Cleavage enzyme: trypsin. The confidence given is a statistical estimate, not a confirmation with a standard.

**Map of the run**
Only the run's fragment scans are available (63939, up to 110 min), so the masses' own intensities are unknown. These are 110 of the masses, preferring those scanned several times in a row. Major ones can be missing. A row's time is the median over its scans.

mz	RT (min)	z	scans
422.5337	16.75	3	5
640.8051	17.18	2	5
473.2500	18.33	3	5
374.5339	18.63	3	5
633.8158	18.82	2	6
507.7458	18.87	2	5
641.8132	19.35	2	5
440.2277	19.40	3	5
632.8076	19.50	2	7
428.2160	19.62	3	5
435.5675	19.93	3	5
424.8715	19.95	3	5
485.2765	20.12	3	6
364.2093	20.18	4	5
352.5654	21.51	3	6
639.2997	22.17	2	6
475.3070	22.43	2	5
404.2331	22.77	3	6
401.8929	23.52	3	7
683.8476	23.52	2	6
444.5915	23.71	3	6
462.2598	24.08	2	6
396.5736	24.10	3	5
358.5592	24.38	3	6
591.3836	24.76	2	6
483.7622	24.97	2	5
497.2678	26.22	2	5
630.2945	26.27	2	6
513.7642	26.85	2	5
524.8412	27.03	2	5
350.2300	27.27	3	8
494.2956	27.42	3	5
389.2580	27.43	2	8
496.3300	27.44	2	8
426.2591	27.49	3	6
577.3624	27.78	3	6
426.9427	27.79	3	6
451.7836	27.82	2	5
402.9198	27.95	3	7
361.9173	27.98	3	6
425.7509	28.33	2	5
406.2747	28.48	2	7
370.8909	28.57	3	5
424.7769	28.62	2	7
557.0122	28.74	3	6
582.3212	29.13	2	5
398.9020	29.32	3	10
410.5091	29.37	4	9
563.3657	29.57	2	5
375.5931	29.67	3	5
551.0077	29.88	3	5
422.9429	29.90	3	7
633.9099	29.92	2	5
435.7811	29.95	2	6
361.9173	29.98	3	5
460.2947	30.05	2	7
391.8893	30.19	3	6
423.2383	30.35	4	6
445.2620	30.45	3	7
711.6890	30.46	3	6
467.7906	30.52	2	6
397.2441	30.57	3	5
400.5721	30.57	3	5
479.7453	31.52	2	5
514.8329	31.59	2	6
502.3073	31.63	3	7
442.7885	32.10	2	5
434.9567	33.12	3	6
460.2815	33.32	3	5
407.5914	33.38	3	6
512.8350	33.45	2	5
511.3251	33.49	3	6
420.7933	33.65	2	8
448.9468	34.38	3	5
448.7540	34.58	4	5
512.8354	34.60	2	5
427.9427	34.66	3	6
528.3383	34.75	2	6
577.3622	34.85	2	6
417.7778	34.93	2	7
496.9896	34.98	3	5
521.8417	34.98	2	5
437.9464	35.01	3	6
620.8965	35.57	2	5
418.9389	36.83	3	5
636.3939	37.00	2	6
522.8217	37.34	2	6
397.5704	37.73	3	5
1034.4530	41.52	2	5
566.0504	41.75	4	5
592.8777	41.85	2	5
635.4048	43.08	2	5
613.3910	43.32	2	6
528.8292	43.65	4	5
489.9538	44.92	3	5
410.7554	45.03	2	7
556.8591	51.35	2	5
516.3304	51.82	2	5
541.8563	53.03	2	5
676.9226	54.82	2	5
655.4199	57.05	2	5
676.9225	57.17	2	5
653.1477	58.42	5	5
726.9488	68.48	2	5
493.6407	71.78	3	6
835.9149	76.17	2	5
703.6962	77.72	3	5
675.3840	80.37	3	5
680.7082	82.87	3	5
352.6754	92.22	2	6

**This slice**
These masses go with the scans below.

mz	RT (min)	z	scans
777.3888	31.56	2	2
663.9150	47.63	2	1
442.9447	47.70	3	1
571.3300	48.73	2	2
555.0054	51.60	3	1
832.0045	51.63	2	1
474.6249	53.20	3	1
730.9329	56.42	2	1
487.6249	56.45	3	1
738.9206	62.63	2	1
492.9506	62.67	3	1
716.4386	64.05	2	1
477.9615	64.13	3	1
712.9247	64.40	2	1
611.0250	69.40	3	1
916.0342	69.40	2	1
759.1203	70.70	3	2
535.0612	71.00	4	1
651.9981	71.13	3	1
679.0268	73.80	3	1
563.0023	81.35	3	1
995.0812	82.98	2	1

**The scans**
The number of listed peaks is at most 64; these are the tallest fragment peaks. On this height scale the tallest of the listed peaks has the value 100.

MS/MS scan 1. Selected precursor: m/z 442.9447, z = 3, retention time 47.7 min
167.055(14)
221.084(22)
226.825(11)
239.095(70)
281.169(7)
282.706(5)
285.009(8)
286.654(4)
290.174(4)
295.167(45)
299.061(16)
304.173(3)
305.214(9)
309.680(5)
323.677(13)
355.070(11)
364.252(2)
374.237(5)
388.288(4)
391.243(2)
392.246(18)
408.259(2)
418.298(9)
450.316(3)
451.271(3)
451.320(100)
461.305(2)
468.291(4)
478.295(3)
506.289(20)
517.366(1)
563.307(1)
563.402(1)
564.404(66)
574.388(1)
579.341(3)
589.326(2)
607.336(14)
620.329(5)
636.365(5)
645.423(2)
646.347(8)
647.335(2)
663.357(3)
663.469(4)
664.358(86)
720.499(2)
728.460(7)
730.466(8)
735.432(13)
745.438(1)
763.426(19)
Assigned peaks: y1 (451.320), y2 (564.404), y2++ (282.706), y3 (663.469), y4 (720.499), y6++ (468.291), b1 (392.246), b2 (506.289), b3 (607.336), b4 (664.358), b5 (763.426), b3-H2O (589.326), b4-H2O (646.347), b4-NH3 (647.335), a1 (364.252), a2 (478.295), a3 (579.341), a4 (636.365), a5 (735.432), cleaved tag (305.214)
Ranking: {"[TMTpro]-SNTGVLK[TMTpro]": 0.99}

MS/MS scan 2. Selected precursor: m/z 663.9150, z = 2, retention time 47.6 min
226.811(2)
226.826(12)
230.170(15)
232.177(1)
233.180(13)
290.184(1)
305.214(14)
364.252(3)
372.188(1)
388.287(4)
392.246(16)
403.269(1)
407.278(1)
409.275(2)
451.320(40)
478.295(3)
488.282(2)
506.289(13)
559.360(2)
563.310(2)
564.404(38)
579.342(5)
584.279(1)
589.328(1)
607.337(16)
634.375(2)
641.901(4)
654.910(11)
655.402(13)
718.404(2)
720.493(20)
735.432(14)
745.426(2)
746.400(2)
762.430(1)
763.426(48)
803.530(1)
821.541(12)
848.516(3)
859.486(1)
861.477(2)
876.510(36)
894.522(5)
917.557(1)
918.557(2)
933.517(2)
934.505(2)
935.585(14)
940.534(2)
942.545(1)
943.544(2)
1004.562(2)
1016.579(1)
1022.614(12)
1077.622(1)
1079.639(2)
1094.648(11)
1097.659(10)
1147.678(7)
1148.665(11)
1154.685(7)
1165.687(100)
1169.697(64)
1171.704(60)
Same neutral mass as scan 1, in a different charge state and at about the same time. Recurring here: that scan's b1, b2, b3, b5, y1, y2 and y4.
Assigned peaks: y1 (451.320), y2 (564.404), y4 (720.493), y5 (821.541), y6 (935.585), b1 (392.246), b2 (506.289), b3 (607.337), b5 (763.426), b6 (876.510), y5-H2O (803.530), y6-NH3 (918.557), b2-H2O (488.282), b3-H2O (589.328), b5-NH3 (746.400), b6-NH3 (859.486), a1 (364.252), a2 (478.295), a3 (579.342), a5 (735.432), a6 (848.516), prec-H2O++ (654.910), prec-NH3++ (655.402), int(NTGV) (372.188), cleaved tag (305.214)
Ranking: {"[TMTpro]-SNTGVLK[TMTpro]": 0.98}

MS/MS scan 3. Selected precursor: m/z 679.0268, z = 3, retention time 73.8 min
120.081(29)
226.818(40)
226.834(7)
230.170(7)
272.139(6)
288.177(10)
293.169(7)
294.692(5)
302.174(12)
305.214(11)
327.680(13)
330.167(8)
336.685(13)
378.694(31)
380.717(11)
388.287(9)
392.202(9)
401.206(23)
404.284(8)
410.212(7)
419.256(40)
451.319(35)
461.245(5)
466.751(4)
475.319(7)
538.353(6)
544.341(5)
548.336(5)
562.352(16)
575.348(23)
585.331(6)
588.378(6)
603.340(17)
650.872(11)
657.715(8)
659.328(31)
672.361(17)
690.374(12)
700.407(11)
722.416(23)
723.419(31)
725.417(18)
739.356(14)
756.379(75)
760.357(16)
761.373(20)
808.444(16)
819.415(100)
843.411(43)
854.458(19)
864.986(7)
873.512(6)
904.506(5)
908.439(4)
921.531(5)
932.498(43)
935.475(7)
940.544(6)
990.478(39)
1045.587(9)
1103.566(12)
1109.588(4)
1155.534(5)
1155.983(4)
Assigned peaks: y5 (659.328), y5++ (330.167), y6 (756.379), y6++ (378.694), y7 (843.411), y8 (990.478), y9 (1103.566), b1 (419.256), b3 (603.340), b4 (690.374), b5 (819.415), b6 (932.498), b7 (1045.587), y6-NH3 (739.356), b3-H2O (585.331), b4-H2O (672.361), a3 (575.348), a6 (904.506), F immonium (120.081), cleaved tag (305.214)
Ranking: {"[TMTpro]-NPSSELLFSPPMQQR": 0.99}

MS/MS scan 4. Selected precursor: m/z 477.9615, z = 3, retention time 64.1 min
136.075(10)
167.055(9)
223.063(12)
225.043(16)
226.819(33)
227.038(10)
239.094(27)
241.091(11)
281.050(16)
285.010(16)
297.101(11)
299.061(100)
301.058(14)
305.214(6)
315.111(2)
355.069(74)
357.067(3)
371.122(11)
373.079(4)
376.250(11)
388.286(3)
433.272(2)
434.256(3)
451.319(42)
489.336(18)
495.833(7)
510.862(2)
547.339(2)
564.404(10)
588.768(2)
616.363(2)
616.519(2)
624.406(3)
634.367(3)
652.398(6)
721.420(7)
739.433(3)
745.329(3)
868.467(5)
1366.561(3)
Assigned peaks: y1 (451.319), y2 (564.404), b1 (376.250), b2 (489.336), b3 (652.398), b4 (739.433), b5 (868.467), b4-H2O (721.420), a3 (624.406), Y immonium (136.075), cleaved tag (305.214)
Ranking: {"[TMTpro]-ALYSEIK[TMTpro]": 0.99}

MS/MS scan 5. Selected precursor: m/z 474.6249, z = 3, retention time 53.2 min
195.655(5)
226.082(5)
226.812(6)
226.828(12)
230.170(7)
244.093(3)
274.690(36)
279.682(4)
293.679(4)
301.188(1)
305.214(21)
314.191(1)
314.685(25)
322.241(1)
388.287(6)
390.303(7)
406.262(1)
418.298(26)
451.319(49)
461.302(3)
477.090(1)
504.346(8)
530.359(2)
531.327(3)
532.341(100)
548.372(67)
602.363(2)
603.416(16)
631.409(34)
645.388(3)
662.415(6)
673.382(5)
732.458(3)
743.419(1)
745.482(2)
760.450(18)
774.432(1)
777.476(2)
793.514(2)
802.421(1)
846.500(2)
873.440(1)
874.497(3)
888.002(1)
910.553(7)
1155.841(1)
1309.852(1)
Assigned peaks: y1 (451.319), y2 (548.372), y2++ (274.690), y3 (662.415), b1 (418.298), b2 (532.341), b3 (631.409), b4 (760.450), b5 (874.497), y2-H2O (530.359), y3-NH3 (645.388), y4-NH3 (774.432), b4-NH3 (743.419), a1 (390.303), a2 (504.346), a3 (603.416), a4 (732.458), a5 (846.500), int(EN-H2O) (226.082), int(EN) (244.093), cleaved tag (305.214)
Ranking: {"[TMTpro]-LNVENPK[TMTpro]": 0.98}

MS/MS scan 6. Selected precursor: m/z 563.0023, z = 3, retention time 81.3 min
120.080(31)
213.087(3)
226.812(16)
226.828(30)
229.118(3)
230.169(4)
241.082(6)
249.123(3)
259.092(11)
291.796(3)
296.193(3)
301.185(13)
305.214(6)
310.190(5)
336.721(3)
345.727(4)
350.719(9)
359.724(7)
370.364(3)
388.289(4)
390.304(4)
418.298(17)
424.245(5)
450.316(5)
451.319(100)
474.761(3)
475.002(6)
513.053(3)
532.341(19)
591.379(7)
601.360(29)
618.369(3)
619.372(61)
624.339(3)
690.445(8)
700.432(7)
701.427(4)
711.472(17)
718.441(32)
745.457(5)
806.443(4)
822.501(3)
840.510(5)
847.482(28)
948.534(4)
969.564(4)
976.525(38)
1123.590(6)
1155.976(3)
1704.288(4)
Assigned peaks: y1 (451.319), y3 (711.472), y4 (840.510), y5 (969.564), b1 (418.298), b2 (532.341), b3 (619.372), b4 (718.441), b5 (847.482), b6 (976.525), b7 (1123.590), y4-H2O (822.501), b3-H2O (601.360), b4-H2O (700.432), a1 (390.304), a3 (591.379), a4 (690.445), a6 (948.534), int(VE) (229.118), int(EE-H2O) (241.082), int(EE) (259.092), F immonium (120.080), cleaved tag (305.214)
Ranking: {"[TMTpro]-INSVEEFIK[TMTpro]": 0.99}

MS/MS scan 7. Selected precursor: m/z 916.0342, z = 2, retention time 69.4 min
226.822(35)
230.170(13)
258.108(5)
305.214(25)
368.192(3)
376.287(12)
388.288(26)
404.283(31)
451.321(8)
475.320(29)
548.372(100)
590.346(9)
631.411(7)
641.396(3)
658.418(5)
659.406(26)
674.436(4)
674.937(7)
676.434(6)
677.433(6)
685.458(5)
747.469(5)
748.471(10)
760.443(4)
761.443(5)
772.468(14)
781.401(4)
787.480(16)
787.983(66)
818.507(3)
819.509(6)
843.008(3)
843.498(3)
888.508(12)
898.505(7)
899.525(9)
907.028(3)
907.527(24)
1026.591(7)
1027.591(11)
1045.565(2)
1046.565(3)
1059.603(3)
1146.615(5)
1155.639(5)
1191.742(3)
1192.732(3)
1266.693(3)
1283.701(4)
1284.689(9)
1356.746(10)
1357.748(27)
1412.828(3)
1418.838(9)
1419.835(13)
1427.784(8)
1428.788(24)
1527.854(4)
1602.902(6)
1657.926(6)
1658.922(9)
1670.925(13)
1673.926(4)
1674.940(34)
Assigned peaks: y7 (772.468), y10 (1045.565), y11 (1146.615), y13 (1356.746), y14 (1427.784), b1 (404.283), b2 (475.320), b4 (685.458), b8 (1059.603), a1 (376.287), prec-H2O++ (907.028), prec-NH3++ (907.527), cleaved tag (305.214)
Ranking: {"[TMTpro]-VAPITTGDVVLQSAR": 0.90}

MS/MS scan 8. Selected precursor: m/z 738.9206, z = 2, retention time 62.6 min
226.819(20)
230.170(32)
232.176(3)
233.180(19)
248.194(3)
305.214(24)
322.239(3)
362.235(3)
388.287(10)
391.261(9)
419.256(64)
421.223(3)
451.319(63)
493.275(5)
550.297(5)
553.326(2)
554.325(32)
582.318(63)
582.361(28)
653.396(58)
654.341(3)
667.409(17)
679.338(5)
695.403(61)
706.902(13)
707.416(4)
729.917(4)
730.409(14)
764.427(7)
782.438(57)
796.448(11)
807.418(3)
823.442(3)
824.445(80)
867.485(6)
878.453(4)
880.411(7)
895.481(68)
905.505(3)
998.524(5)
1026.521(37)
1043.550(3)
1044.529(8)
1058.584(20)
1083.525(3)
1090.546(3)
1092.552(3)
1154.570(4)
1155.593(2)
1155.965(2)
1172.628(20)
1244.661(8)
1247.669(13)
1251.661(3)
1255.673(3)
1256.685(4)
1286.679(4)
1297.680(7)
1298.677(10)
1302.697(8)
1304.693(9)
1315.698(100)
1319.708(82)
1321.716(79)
Assigned peaks: y1 (451.319), y2 (582.361), y3 (653.396), y4 (782.438), y6 (1058.584), b1 (419.256), b2 (582.318), b3 (695.403), b4 (824.445), b5 (895.481), b6 (1026.521), y4-H2O (764.427), b4-NH3 (807.418), b5-NH3 (878.453), a1 (391.261), a2 (554.325), a3 (667.409), a4 (796.448), a5 (867.485), a6 (998.524), prec-H2O++ (729.917), prec-NH3++ (730.409), cleaved tag (305.214)
Ranking: {"[TMTpro]-NYIEAMK[TMTpro]": 0.99}

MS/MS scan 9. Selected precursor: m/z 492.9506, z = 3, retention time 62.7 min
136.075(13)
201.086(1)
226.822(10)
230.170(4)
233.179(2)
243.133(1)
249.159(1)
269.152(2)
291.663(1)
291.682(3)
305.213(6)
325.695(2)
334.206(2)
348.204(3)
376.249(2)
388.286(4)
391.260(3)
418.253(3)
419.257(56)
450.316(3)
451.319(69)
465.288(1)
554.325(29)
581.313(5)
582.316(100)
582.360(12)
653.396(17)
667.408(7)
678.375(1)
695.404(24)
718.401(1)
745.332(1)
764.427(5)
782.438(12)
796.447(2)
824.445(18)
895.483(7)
Same neutral mass as scan 8, in a different charge state and at about the same time. Recurring here: scan 8's b2, b3, b4, b5, y1, y2, y3 and y4.
Assigned peaks: y1 (451.319), y2 (582.360), y2++ (291.682), y3 (653.396), y4 (782.438), b1 (419.257), b2 (582.316), b3 (695.404), b4 (824.445), b5 (895.483), y4-H2O (764.427), b3-NH3 (678.375), a1 (391.260), a2 (554.325), a3 (667.408), a4 (796.447), int(EA) (201.086), int(IE) (243.133), Y immonium (136.075), cleaved tag (305.213)
Ranking: {"[TMTpro]-NYIEAMK[TMTpro]": 0.99}

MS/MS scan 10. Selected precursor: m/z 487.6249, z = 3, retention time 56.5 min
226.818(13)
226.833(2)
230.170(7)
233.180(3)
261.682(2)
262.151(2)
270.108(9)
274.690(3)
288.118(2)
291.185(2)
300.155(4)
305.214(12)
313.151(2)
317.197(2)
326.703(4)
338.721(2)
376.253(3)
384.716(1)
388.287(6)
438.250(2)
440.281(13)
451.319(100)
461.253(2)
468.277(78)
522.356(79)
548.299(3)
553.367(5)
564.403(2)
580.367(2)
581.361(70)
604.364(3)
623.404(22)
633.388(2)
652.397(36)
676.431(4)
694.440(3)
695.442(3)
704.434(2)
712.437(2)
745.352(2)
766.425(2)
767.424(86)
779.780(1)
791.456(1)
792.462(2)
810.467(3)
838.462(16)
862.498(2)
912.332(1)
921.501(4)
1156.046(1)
Assigned peaks: y1 (451.319), y2 (522.356), y2++ (261.682), y3 (623.404), y4 (694.440), b1 (468.277), b2 (581.361), b3 (652.397), b4 (767.424), b5 (838.462), y4-H2O (676.431), y4-H2O++ (338.721), y5-H2O (791.456), y6-H2O (862.498), b6-H2O (921.501), a1 (440.281), a2 (553.367), a5 (810.467), int(DAT-H2O) (270.108), int(DAT) (288.118), int(LAD) (300.155), cleaved tag (305.214)
Ranking: {"[TMTpro]-YLADATAK[TMTpro]": 0.99}

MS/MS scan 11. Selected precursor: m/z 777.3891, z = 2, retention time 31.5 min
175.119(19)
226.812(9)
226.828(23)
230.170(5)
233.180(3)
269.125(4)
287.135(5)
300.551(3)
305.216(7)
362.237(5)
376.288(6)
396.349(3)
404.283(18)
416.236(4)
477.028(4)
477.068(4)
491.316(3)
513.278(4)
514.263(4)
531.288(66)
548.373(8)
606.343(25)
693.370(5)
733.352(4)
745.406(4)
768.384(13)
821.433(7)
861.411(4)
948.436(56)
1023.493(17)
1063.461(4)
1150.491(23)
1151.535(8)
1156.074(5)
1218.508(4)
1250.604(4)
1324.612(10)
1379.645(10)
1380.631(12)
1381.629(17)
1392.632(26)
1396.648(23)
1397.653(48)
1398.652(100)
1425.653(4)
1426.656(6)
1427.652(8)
Assigned peaks: y1 (175.119), y4 (531.288), y6 (733.352), y7 (861.411), y8 (948.436), y9 (1063.461), y10 (1150.491), b1 (404.283), b2 (491.316), b3 (606.343), b4 (693.370), b5 (821.433), b7 (1023.493), b8 (1151.535), b9 (1250.604), b10 (1379.645), y2-NH3 (287.135), y4-H2O (513.278), y4-NH3 (514.263), a1 (376.288), prec-H2O++ (768.384), cleaved tag (305.216)
Ranking: {"[TMTpro]-VSDSQSDQVER": 0.99}

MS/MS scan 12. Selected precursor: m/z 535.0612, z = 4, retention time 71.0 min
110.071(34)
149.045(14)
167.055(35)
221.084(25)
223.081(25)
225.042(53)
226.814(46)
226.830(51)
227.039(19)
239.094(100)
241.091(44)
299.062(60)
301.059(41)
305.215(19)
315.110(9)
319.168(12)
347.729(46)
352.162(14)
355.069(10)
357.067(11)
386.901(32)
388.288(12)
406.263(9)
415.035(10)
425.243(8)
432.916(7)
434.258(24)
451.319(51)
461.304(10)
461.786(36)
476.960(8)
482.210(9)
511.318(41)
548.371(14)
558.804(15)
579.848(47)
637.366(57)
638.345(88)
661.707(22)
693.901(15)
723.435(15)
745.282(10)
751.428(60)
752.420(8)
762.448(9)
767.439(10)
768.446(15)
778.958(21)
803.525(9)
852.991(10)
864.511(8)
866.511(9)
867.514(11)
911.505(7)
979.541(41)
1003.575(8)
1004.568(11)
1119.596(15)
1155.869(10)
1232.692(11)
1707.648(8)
Assigned peaks: y1 (451.319), y3++ (347.729), y5++ (461.786), y6++ (511.318), y7++ (579.848), y7+++ (386.901), y8++ (637.366), y8+++ (425.243), y9++ (693.901), y11++ (778.958), b1 (434.258), b3 (638.345), b4 (751.428), b5 (864.511), b6 (979.541), b7++ (558.804), a1 (406.263), a4 (723.435), int(DHV) (352.162), H immonium (110.071), cleaved tag (305.215)
Ranking: {"[TMTpro]-EFGLLDHVVESRK[TMTpro]": 0.50, "[TMTpro]-EFGLIDHVVESRK[TMTpro]": 0.50}
The sequence fits with Ile and with Leu.

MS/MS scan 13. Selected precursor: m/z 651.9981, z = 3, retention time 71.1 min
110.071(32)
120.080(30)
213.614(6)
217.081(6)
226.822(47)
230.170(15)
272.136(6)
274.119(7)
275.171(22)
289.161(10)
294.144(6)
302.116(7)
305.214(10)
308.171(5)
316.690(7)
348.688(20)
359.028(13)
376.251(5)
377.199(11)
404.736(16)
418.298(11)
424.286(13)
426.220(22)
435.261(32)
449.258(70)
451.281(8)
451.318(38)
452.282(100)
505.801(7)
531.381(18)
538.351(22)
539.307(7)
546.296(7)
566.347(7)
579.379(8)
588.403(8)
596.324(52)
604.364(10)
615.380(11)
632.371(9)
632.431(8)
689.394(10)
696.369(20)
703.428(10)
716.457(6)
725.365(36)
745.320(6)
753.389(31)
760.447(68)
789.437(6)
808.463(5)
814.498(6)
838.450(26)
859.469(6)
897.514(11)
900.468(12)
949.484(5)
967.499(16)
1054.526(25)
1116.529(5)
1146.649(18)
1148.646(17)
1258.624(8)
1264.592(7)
Assigned peaks: y2 (289.161), y3 (426.220), y3++ (213.614), y4 (539.307), y5 (596.324), y6 (725.365), y7 (838.450), y8 (967.499), y9 (1054.526), y11 (1258.624), b1 (452.282), b3 (696.369), b4 (753.389), b5 (900.468), b7 (1116.529), y2-NH3 (272.136), y8-H2O (949.484), b3-CH4SO (632.371), b4-CH4SO (689.394), a1 (424.286), int(SE) (217.081), int(PM[Oxidation]G) (302.116), int(GIH) (308.171), H immonium (110.071), F immonium (120.080), cleaved tag (305.214)
Ranking: {"[TMTpro]-FPM[Oxidation]GFSELEGIHNR": 0.99}

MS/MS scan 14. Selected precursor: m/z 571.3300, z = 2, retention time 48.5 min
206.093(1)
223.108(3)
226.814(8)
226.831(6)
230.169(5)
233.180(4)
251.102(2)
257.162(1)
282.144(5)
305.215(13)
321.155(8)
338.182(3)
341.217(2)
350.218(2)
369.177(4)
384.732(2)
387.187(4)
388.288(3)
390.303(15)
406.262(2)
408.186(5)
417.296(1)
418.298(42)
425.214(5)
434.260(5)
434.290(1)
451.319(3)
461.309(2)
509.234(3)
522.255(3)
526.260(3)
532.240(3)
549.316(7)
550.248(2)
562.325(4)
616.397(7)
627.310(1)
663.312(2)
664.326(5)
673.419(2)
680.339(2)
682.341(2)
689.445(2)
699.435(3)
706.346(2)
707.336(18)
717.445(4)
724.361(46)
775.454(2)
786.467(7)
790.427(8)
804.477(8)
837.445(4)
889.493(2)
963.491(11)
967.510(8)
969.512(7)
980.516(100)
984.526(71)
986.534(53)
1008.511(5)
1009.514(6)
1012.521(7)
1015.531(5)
Assigned peaks: y2 (338.182), y3 (425.214), y4 (526.260), y5 (627.310), y6 (724.361), b1 (418.298), b3 (616.397), b4 (717.445), b5 (804.477), y2-NH3 (321.155), y3-NH3 (408.186), y4-NH3 (509.234), y6-H2O (706.346), y6-NH3 (707.336), b4-H2O (699.435), b5-H2O (786.467), a1 (390.303), prec-H2O++ (562.325), int(PTTS) (387.187), int(PTTSY) (550.248), cleaved tag (305.215)
Ranking: {"[TMTpro]-LPTTSYR": 0.99}

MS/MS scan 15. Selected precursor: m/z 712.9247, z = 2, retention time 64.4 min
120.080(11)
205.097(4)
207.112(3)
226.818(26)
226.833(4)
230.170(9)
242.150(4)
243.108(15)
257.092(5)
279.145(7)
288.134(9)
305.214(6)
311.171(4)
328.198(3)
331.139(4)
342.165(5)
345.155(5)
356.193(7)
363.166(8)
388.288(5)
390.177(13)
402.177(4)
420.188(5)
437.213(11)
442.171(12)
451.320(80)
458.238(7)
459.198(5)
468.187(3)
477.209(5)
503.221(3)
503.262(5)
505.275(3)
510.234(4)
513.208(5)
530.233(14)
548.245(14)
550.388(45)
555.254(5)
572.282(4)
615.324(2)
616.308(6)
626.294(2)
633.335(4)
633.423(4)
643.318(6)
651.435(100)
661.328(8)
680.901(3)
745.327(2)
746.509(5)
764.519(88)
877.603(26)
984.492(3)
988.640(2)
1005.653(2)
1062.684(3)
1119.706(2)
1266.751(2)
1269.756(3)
Assigned peaks: y1 (451.320), y2 (550.388), y3 (651.435), y4 (764.519), y5 (877.603), y6 (1005.653), y7 (1062.684), y8 (1119.706), b4 (363.166), b5 (420.188), b6 (548.245), b7 (661.328), y3-H2O (633.423), y4-H2O (746.509), y6-NH3 (988.640), b3-H2O (288.134), b4-H2O (345.155), b5-H2O (402.177), b6-H2O (530.233), b7-H2O (643.318), a7 (633.335), int(FG) (205.097), int(QI) (242.150), int(GGQ) (243.108), int(GGQI) (356.193), int(FGGQ) (390.177), F immonium (120.080), cleaved tag (305.214)
Ranking: {"ASFGGQIITVK[TMTpro]": 0.99}

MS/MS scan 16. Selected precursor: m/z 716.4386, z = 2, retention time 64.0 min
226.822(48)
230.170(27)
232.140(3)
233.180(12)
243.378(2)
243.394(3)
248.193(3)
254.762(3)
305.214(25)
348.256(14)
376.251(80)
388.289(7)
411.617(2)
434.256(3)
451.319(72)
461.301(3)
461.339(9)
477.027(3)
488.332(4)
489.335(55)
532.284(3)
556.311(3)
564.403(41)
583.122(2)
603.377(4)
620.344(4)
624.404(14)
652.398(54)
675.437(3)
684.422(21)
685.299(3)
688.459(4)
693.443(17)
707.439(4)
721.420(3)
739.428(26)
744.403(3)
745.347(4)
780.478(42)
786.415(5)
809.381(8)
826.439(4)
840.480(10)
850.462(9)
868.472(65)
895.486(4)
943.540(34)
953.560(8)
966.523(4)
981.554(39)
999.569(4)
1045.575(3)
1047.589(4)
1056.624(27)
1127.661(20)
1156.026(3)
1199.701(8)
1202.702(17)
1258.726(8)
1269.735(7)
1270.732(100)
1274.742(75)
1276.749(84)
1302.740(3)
Same neutral mass as scan 4, in a different charge state and at about the same time. The peaks in common include that scan's b1, b2, b3, b4, b5, y1 and y2.
Assigned peaks: y1 (451.319), y2 (564.403), y3 (693.443), y4 (780.478), y5 (943.540), y6 (1056.624), b1 (376.251), b2 (489.335), b3 (652.398), b4 (739.428), b5 (868.472), b6 (981.554), y3-H2O (675.437), b4-H2O (721.420), b5-H2O (850.462), a1 (348.256), a2 (461.339), a3 (624.404), a5 (840.480), a6 (953.560), prec-H2O++ (707.439), cleaved tag (305.214)
Ranking: {"[TMTpro]-ALYSEIK[TMTpro]": 0.99}

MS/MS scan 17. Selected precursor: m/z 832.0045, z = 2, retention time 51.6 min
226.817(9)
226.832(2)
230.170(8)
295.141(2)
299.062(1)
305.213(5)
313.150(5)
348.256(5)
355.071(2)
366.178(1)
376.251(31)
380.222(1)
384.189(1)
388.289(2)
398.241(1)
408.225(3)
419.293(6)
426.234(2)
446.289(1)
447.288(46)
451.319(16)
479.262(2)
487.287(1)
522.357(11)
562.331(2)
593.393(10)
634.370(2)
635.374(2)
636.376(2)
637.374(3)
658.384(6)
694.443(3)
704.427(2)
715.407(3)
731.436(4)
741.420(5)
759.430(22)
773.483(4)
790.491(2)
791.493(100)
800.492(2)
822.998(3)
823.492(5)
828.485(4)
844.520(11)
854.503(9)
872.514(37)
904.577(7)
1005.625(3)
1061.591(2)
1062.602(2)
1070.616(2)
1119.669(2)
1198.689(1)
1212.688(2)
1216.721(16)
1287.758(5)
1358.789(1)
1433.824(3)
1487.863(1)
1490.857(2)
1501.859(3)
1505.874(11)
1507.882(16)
Assigned peaks: y1 (451.319), y2 (522.357), y3 (593.393), y4 (694.443), y5 (791.493), y6 (904.577), y7 (1005.625), y8 (1119.669), y9 (1216.721), y10 (1287.758), b1 (376.251), b2 (447.288), b4 (658.384), b5 (759.430), b6 (872.514), b8 (1070.616), b10 (1212.688), y5-H2O (773.483), y10-H2O++ (635.374), b5-H2O (741.420), b6-H2O (854.503), a1 (348.256), a2 (419.293), a5 (731.436), a6 (844.520), prec-H2O++ (822.998), prec-NH3++ (823.492), int(PNT-H2O) (295.141), int(PNT) (313.150), int(APNT) (384.189), int(PNTI) (426.234), cleaved tag (305.213)
Ranking: {"[TMTpro]-AAPNTIPTAAK[TMTpro]": 0.99}

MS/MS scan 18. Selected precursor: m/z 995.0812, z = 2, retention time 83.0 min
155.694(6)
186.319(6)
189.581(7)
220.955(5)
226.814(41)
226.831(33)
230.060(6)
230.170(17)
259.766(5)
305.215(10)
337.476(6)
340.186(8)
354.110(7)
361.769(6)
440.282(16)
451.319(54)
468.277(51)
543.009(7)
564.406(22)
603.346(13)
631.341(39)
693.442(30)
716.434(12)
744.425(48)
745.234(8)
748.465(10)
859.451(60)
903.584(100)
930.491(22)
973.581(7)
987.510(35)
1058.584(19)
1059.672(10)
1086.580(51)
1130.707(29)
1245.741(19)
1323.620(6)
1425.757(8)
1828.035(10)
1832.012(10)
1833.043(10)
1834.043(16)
Assigned peaks: y1 (451.319), y2 (564.406), y3 (693.442), y9 (1245.741), b1 (468.277), b2 (631.341), b3 (744.425), b10 (1425.757), a1 (440.282), a2 (603.346), a3 (716.434), cleaved tag (305.215)
Ranking: {"[TMTpro]-YYIEAGVPVEIK[TMTpro]": 0.55, "[TMTpro]-YYIEGAVPVEIK[TMTpro]": 0.10, "[TMTpro]-YYLNAGVPIEIK[TMTpro] picked at isotope +1": 0.10}

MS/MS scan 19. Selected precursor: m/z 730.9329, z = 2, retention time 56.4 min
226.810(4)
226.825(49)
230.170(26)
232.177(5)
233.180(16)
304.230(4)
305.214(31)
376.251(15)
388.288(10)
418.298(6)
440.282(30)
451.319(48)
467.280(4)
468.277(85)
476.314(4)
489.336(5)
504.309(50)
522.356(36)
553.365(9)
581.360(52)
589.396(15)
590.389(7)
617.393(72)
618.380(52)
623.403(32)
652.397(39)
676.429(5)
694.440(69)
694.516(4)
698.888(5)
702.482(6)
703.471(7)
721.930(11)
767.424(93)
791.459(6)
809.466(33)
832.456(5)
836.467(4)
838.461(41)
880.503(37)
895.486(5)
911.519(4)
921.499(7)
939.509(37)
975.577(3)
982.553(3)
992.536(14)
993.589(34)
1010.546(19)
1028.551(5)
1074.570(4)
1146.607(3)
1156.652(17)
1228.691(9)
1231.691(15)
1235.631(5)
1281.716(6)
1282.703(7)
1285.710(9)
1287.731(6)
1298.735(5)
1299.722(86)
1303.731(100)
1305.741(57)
The same neutral mass as scan 10, in a different charge state and at about the same time. Recurring here: scan 10's b2, b3, b4, b5, y1, y2, y3 and y4.
Assigned peaks: y1 (451.319), y2 (522.356), y3 (623.403), y4 (694.440), y5 (809.466), y6 (880.503), y7 (993.589), b1 (468.277), b2 (581.360), b3 (652.397), b4 (767.424), b5 (838.461), b6 (939.509), b7 (1010.546), y4-H2O (676.429), y5-H2O (791.459), y7-H2O (975.577), b6-H2O (921.499), b7-H2O (992.536), a1 (440.282), a2 (553.365), a6 (911.519), a7 (982.553), prec-H2O++ (721.930), cleaved tag (305.214)
Ranking: {"[TMTpro]-YLADATAK[TMTpro]": 0.99}

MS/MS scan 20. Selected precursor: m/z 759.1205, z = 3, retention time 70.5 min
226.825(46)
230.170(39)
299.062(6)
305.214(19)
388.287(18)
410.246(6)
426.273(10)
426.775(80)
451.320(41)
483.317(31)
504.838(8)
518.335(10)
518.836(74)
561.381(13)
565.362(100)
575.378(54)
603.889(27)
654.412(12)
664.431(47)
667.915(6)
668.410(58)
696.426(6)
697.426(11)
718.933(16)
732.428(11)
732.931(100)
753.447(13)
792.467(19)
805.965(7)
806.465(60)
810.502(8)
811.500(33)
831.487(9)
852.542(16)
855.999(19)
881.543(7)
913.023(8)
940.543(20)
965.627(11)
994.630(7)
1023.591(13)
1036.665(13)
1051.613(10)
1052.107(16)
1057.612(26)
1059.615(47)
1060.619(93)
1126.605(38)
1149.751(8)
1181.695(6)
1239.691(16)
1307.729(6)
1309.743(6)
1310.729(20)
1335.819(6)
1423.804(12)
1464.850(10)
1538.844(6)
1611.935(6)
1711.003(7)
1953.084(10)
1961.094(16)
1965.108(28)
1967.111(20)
Assigned peaks: y1 (451.320), y2 (565.362), y3 (664.431), y4 (811.500), y5 (940.543), y7 (1126.605), y8 (1239.691), y9 (1310.729), y10 (1423.804), y11 (1538.844), b2 (852.542), b2++ (426.775), b3 (965.627), b3++ (483.317), b4 (1036.665), b4++ (518.836), b5 (1149.751), b5++ (575.378), b6++ (603.889), b7 (1335.819), b7++ (668.410), b8 (1464.850), b8++ (732.931), b9 (1611.935), b9++ (806.465), b10 (1711.003), b10++ (855.999), b11++ (913.023), prec-NH3+++ (753.447), cleaved tag (305.214)
Ranking: {"[TMTpro]-K[TMTpro]DIALGEEFVNK[TMTpro]": 0.99}

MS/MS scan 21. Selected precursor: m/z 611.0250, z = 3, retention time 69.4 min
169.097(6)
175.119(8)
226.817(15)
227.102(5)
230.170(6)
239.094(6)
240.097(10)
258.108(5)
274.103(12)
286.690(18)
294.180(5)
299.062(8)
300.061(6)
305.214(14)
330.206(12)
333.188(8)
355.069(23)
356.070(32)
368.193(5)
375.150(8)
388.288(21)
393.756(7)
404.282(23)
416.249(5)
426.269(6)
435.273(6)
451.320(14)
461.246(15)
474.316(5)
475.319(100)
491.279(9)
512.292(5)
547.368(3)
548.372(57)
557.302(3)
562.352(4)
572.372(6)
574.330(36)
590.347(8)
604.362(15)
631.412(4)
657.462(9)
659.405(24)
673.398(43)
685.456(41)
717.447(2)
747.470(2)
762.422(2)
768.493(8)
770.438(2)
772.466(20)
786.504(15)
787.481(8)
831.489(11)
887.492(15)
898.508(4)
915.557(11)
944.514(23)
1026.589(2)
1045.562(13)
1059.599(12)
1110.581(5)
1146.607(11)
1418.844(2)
The same neutral mass as scan 7, at another charge and at about the same time. The peaks in common include scan 7's b1, b2, b4, b8, y7, y10 and y11.
Assigned peaks: y1 (175.119), y3 (333.188), y4 (461.246), y5 (574.330), y6 (673.398), y7 (772.466), y8 (887.492), y9 (944.514), y10 (1045.562), y11 (1146.607), b1 (404.282), b2 (475.319), b3 (572.372), b4 (685.456), b5 (786.504), b8 (1059.599), y5-NH3 (557.302), b5-H2O (768.493), a4 (657.462), int(AP) (169.097), int(TGD) (274.103), int(TTGD) (375.150), cleaved tag (305.214)
Ranking: {"[TMTpro]-VAPITTGDVVLQSAR": 0.99}

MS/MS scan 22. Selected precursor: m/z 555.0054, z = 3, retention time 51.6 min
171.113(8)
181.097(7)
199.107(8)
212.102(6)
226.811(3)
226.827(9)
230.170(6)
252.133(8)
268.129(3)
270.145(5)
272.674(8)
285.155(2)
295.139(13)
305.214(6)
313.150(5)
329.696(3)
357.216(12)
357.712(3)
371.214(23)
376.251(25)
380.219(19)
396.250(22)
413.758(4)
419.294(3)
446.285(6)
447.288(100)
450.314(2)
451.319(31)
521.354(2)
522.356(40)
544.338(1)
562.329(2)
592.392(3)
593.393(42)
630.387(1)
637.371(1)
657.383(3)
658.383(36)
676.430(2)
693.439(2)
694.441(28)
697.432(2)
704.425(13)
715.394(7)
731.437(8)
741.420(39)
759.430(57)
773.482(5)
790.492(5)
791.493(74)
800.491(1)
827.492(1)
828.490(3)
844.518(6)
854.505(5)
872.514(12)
The same neutral mass as scan 17, in a different charge state and at about the same time. The peaks in common include scan 17's b4, b5, b6, y1, y2, y3, y4 and y5.
Assigned peaks: y1 (451.319), y2 (522.356), y3 (593.393), y4 (694.441), y5 (791.493), y5++ (396.250), b1 (376.251), b2 (447.288), b3 (544.338), b4 (658.383), b5 (759.430), b6 (872.514), y4-H2O (676.430), y5-H2O (773.482), b5-H2O (741.420), b6-H2O (854.505), a2 (419.294), a4 (630.387), a5 (731.437), a6 (844.518), int(PT-CO) (171.113), int(PT-H2O) (181.097), int(PT) (199.107), int(PN) (212.102), int(PTA-H2O) (252.133), int(PTA) (270.145), int(PNT-H2O) (295.139), int(PNT) (313.150), cleaved tag (305.214)
Ranking: {"[TMTpro]-AAPNTIPTAAK[TMTpro]": 0.99}

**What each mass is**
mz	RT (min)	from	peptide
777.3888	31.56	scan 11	[TMTpro]-VSDSQSDQVER
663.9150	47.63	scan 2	[TMTpro]-SNTGVLK[TMTpro]
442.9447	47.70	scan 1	[TMTpro]-SNTGVLK[TMTpro]
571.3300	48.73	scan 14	[TMTpro]-LPTTSYR
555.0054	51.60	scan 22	[TMTpro]-AAPNTIPTAAK[TMTpro]
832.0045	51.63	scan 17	[TMTpro]-AAPNTIPTAAK[TMTpro]
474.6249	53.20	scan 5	[TMTpro]-LNVENPK[TMTpro]
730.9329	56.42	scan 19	[TMTpro]-YLADATAK[TMTpro]
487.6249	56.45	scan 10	[TMTpro]-YLADATAK[TMTpro]
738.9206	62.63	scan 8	[TMTpro]-NYIEAMK[TMTpro]
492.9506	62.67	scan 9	[TMTpro]-NYIEAMK[TMTpro]
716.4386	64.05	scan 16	[TMTpro]-ALYSEIK[TMTpro]
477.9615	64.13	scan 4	[TMTpro]-ALYSEIK[TMTpro]
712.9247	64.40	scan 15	ASFGGQIITVK[TMTpro]
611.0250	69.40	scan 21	[TMTpro]-VAPITTGDVVLQSAR
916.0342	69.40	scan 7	[TMTpro]-VAPITTGDVVLQSAR
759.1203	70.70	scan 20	[TMTpro]-K[TMTpro]DIALGEEFVNK[TMTpro]
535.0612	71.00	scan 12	[TMTpro]-EFGLLDHVVESRK[TMTpro] (I or L uncertain)
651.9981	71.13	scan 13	[TMTpro]-FPM[Oxidation]GFSELEGIHNR
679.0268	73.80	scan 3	[TMTpro]-NPSSELLFSPPMQQR
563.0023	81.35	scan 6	[TMTpro]-INSVEEFIK[TMTpro]
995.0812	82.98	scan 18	[TMTpro]-YYIEAGVPVEIK[TMTpro] (uncertain)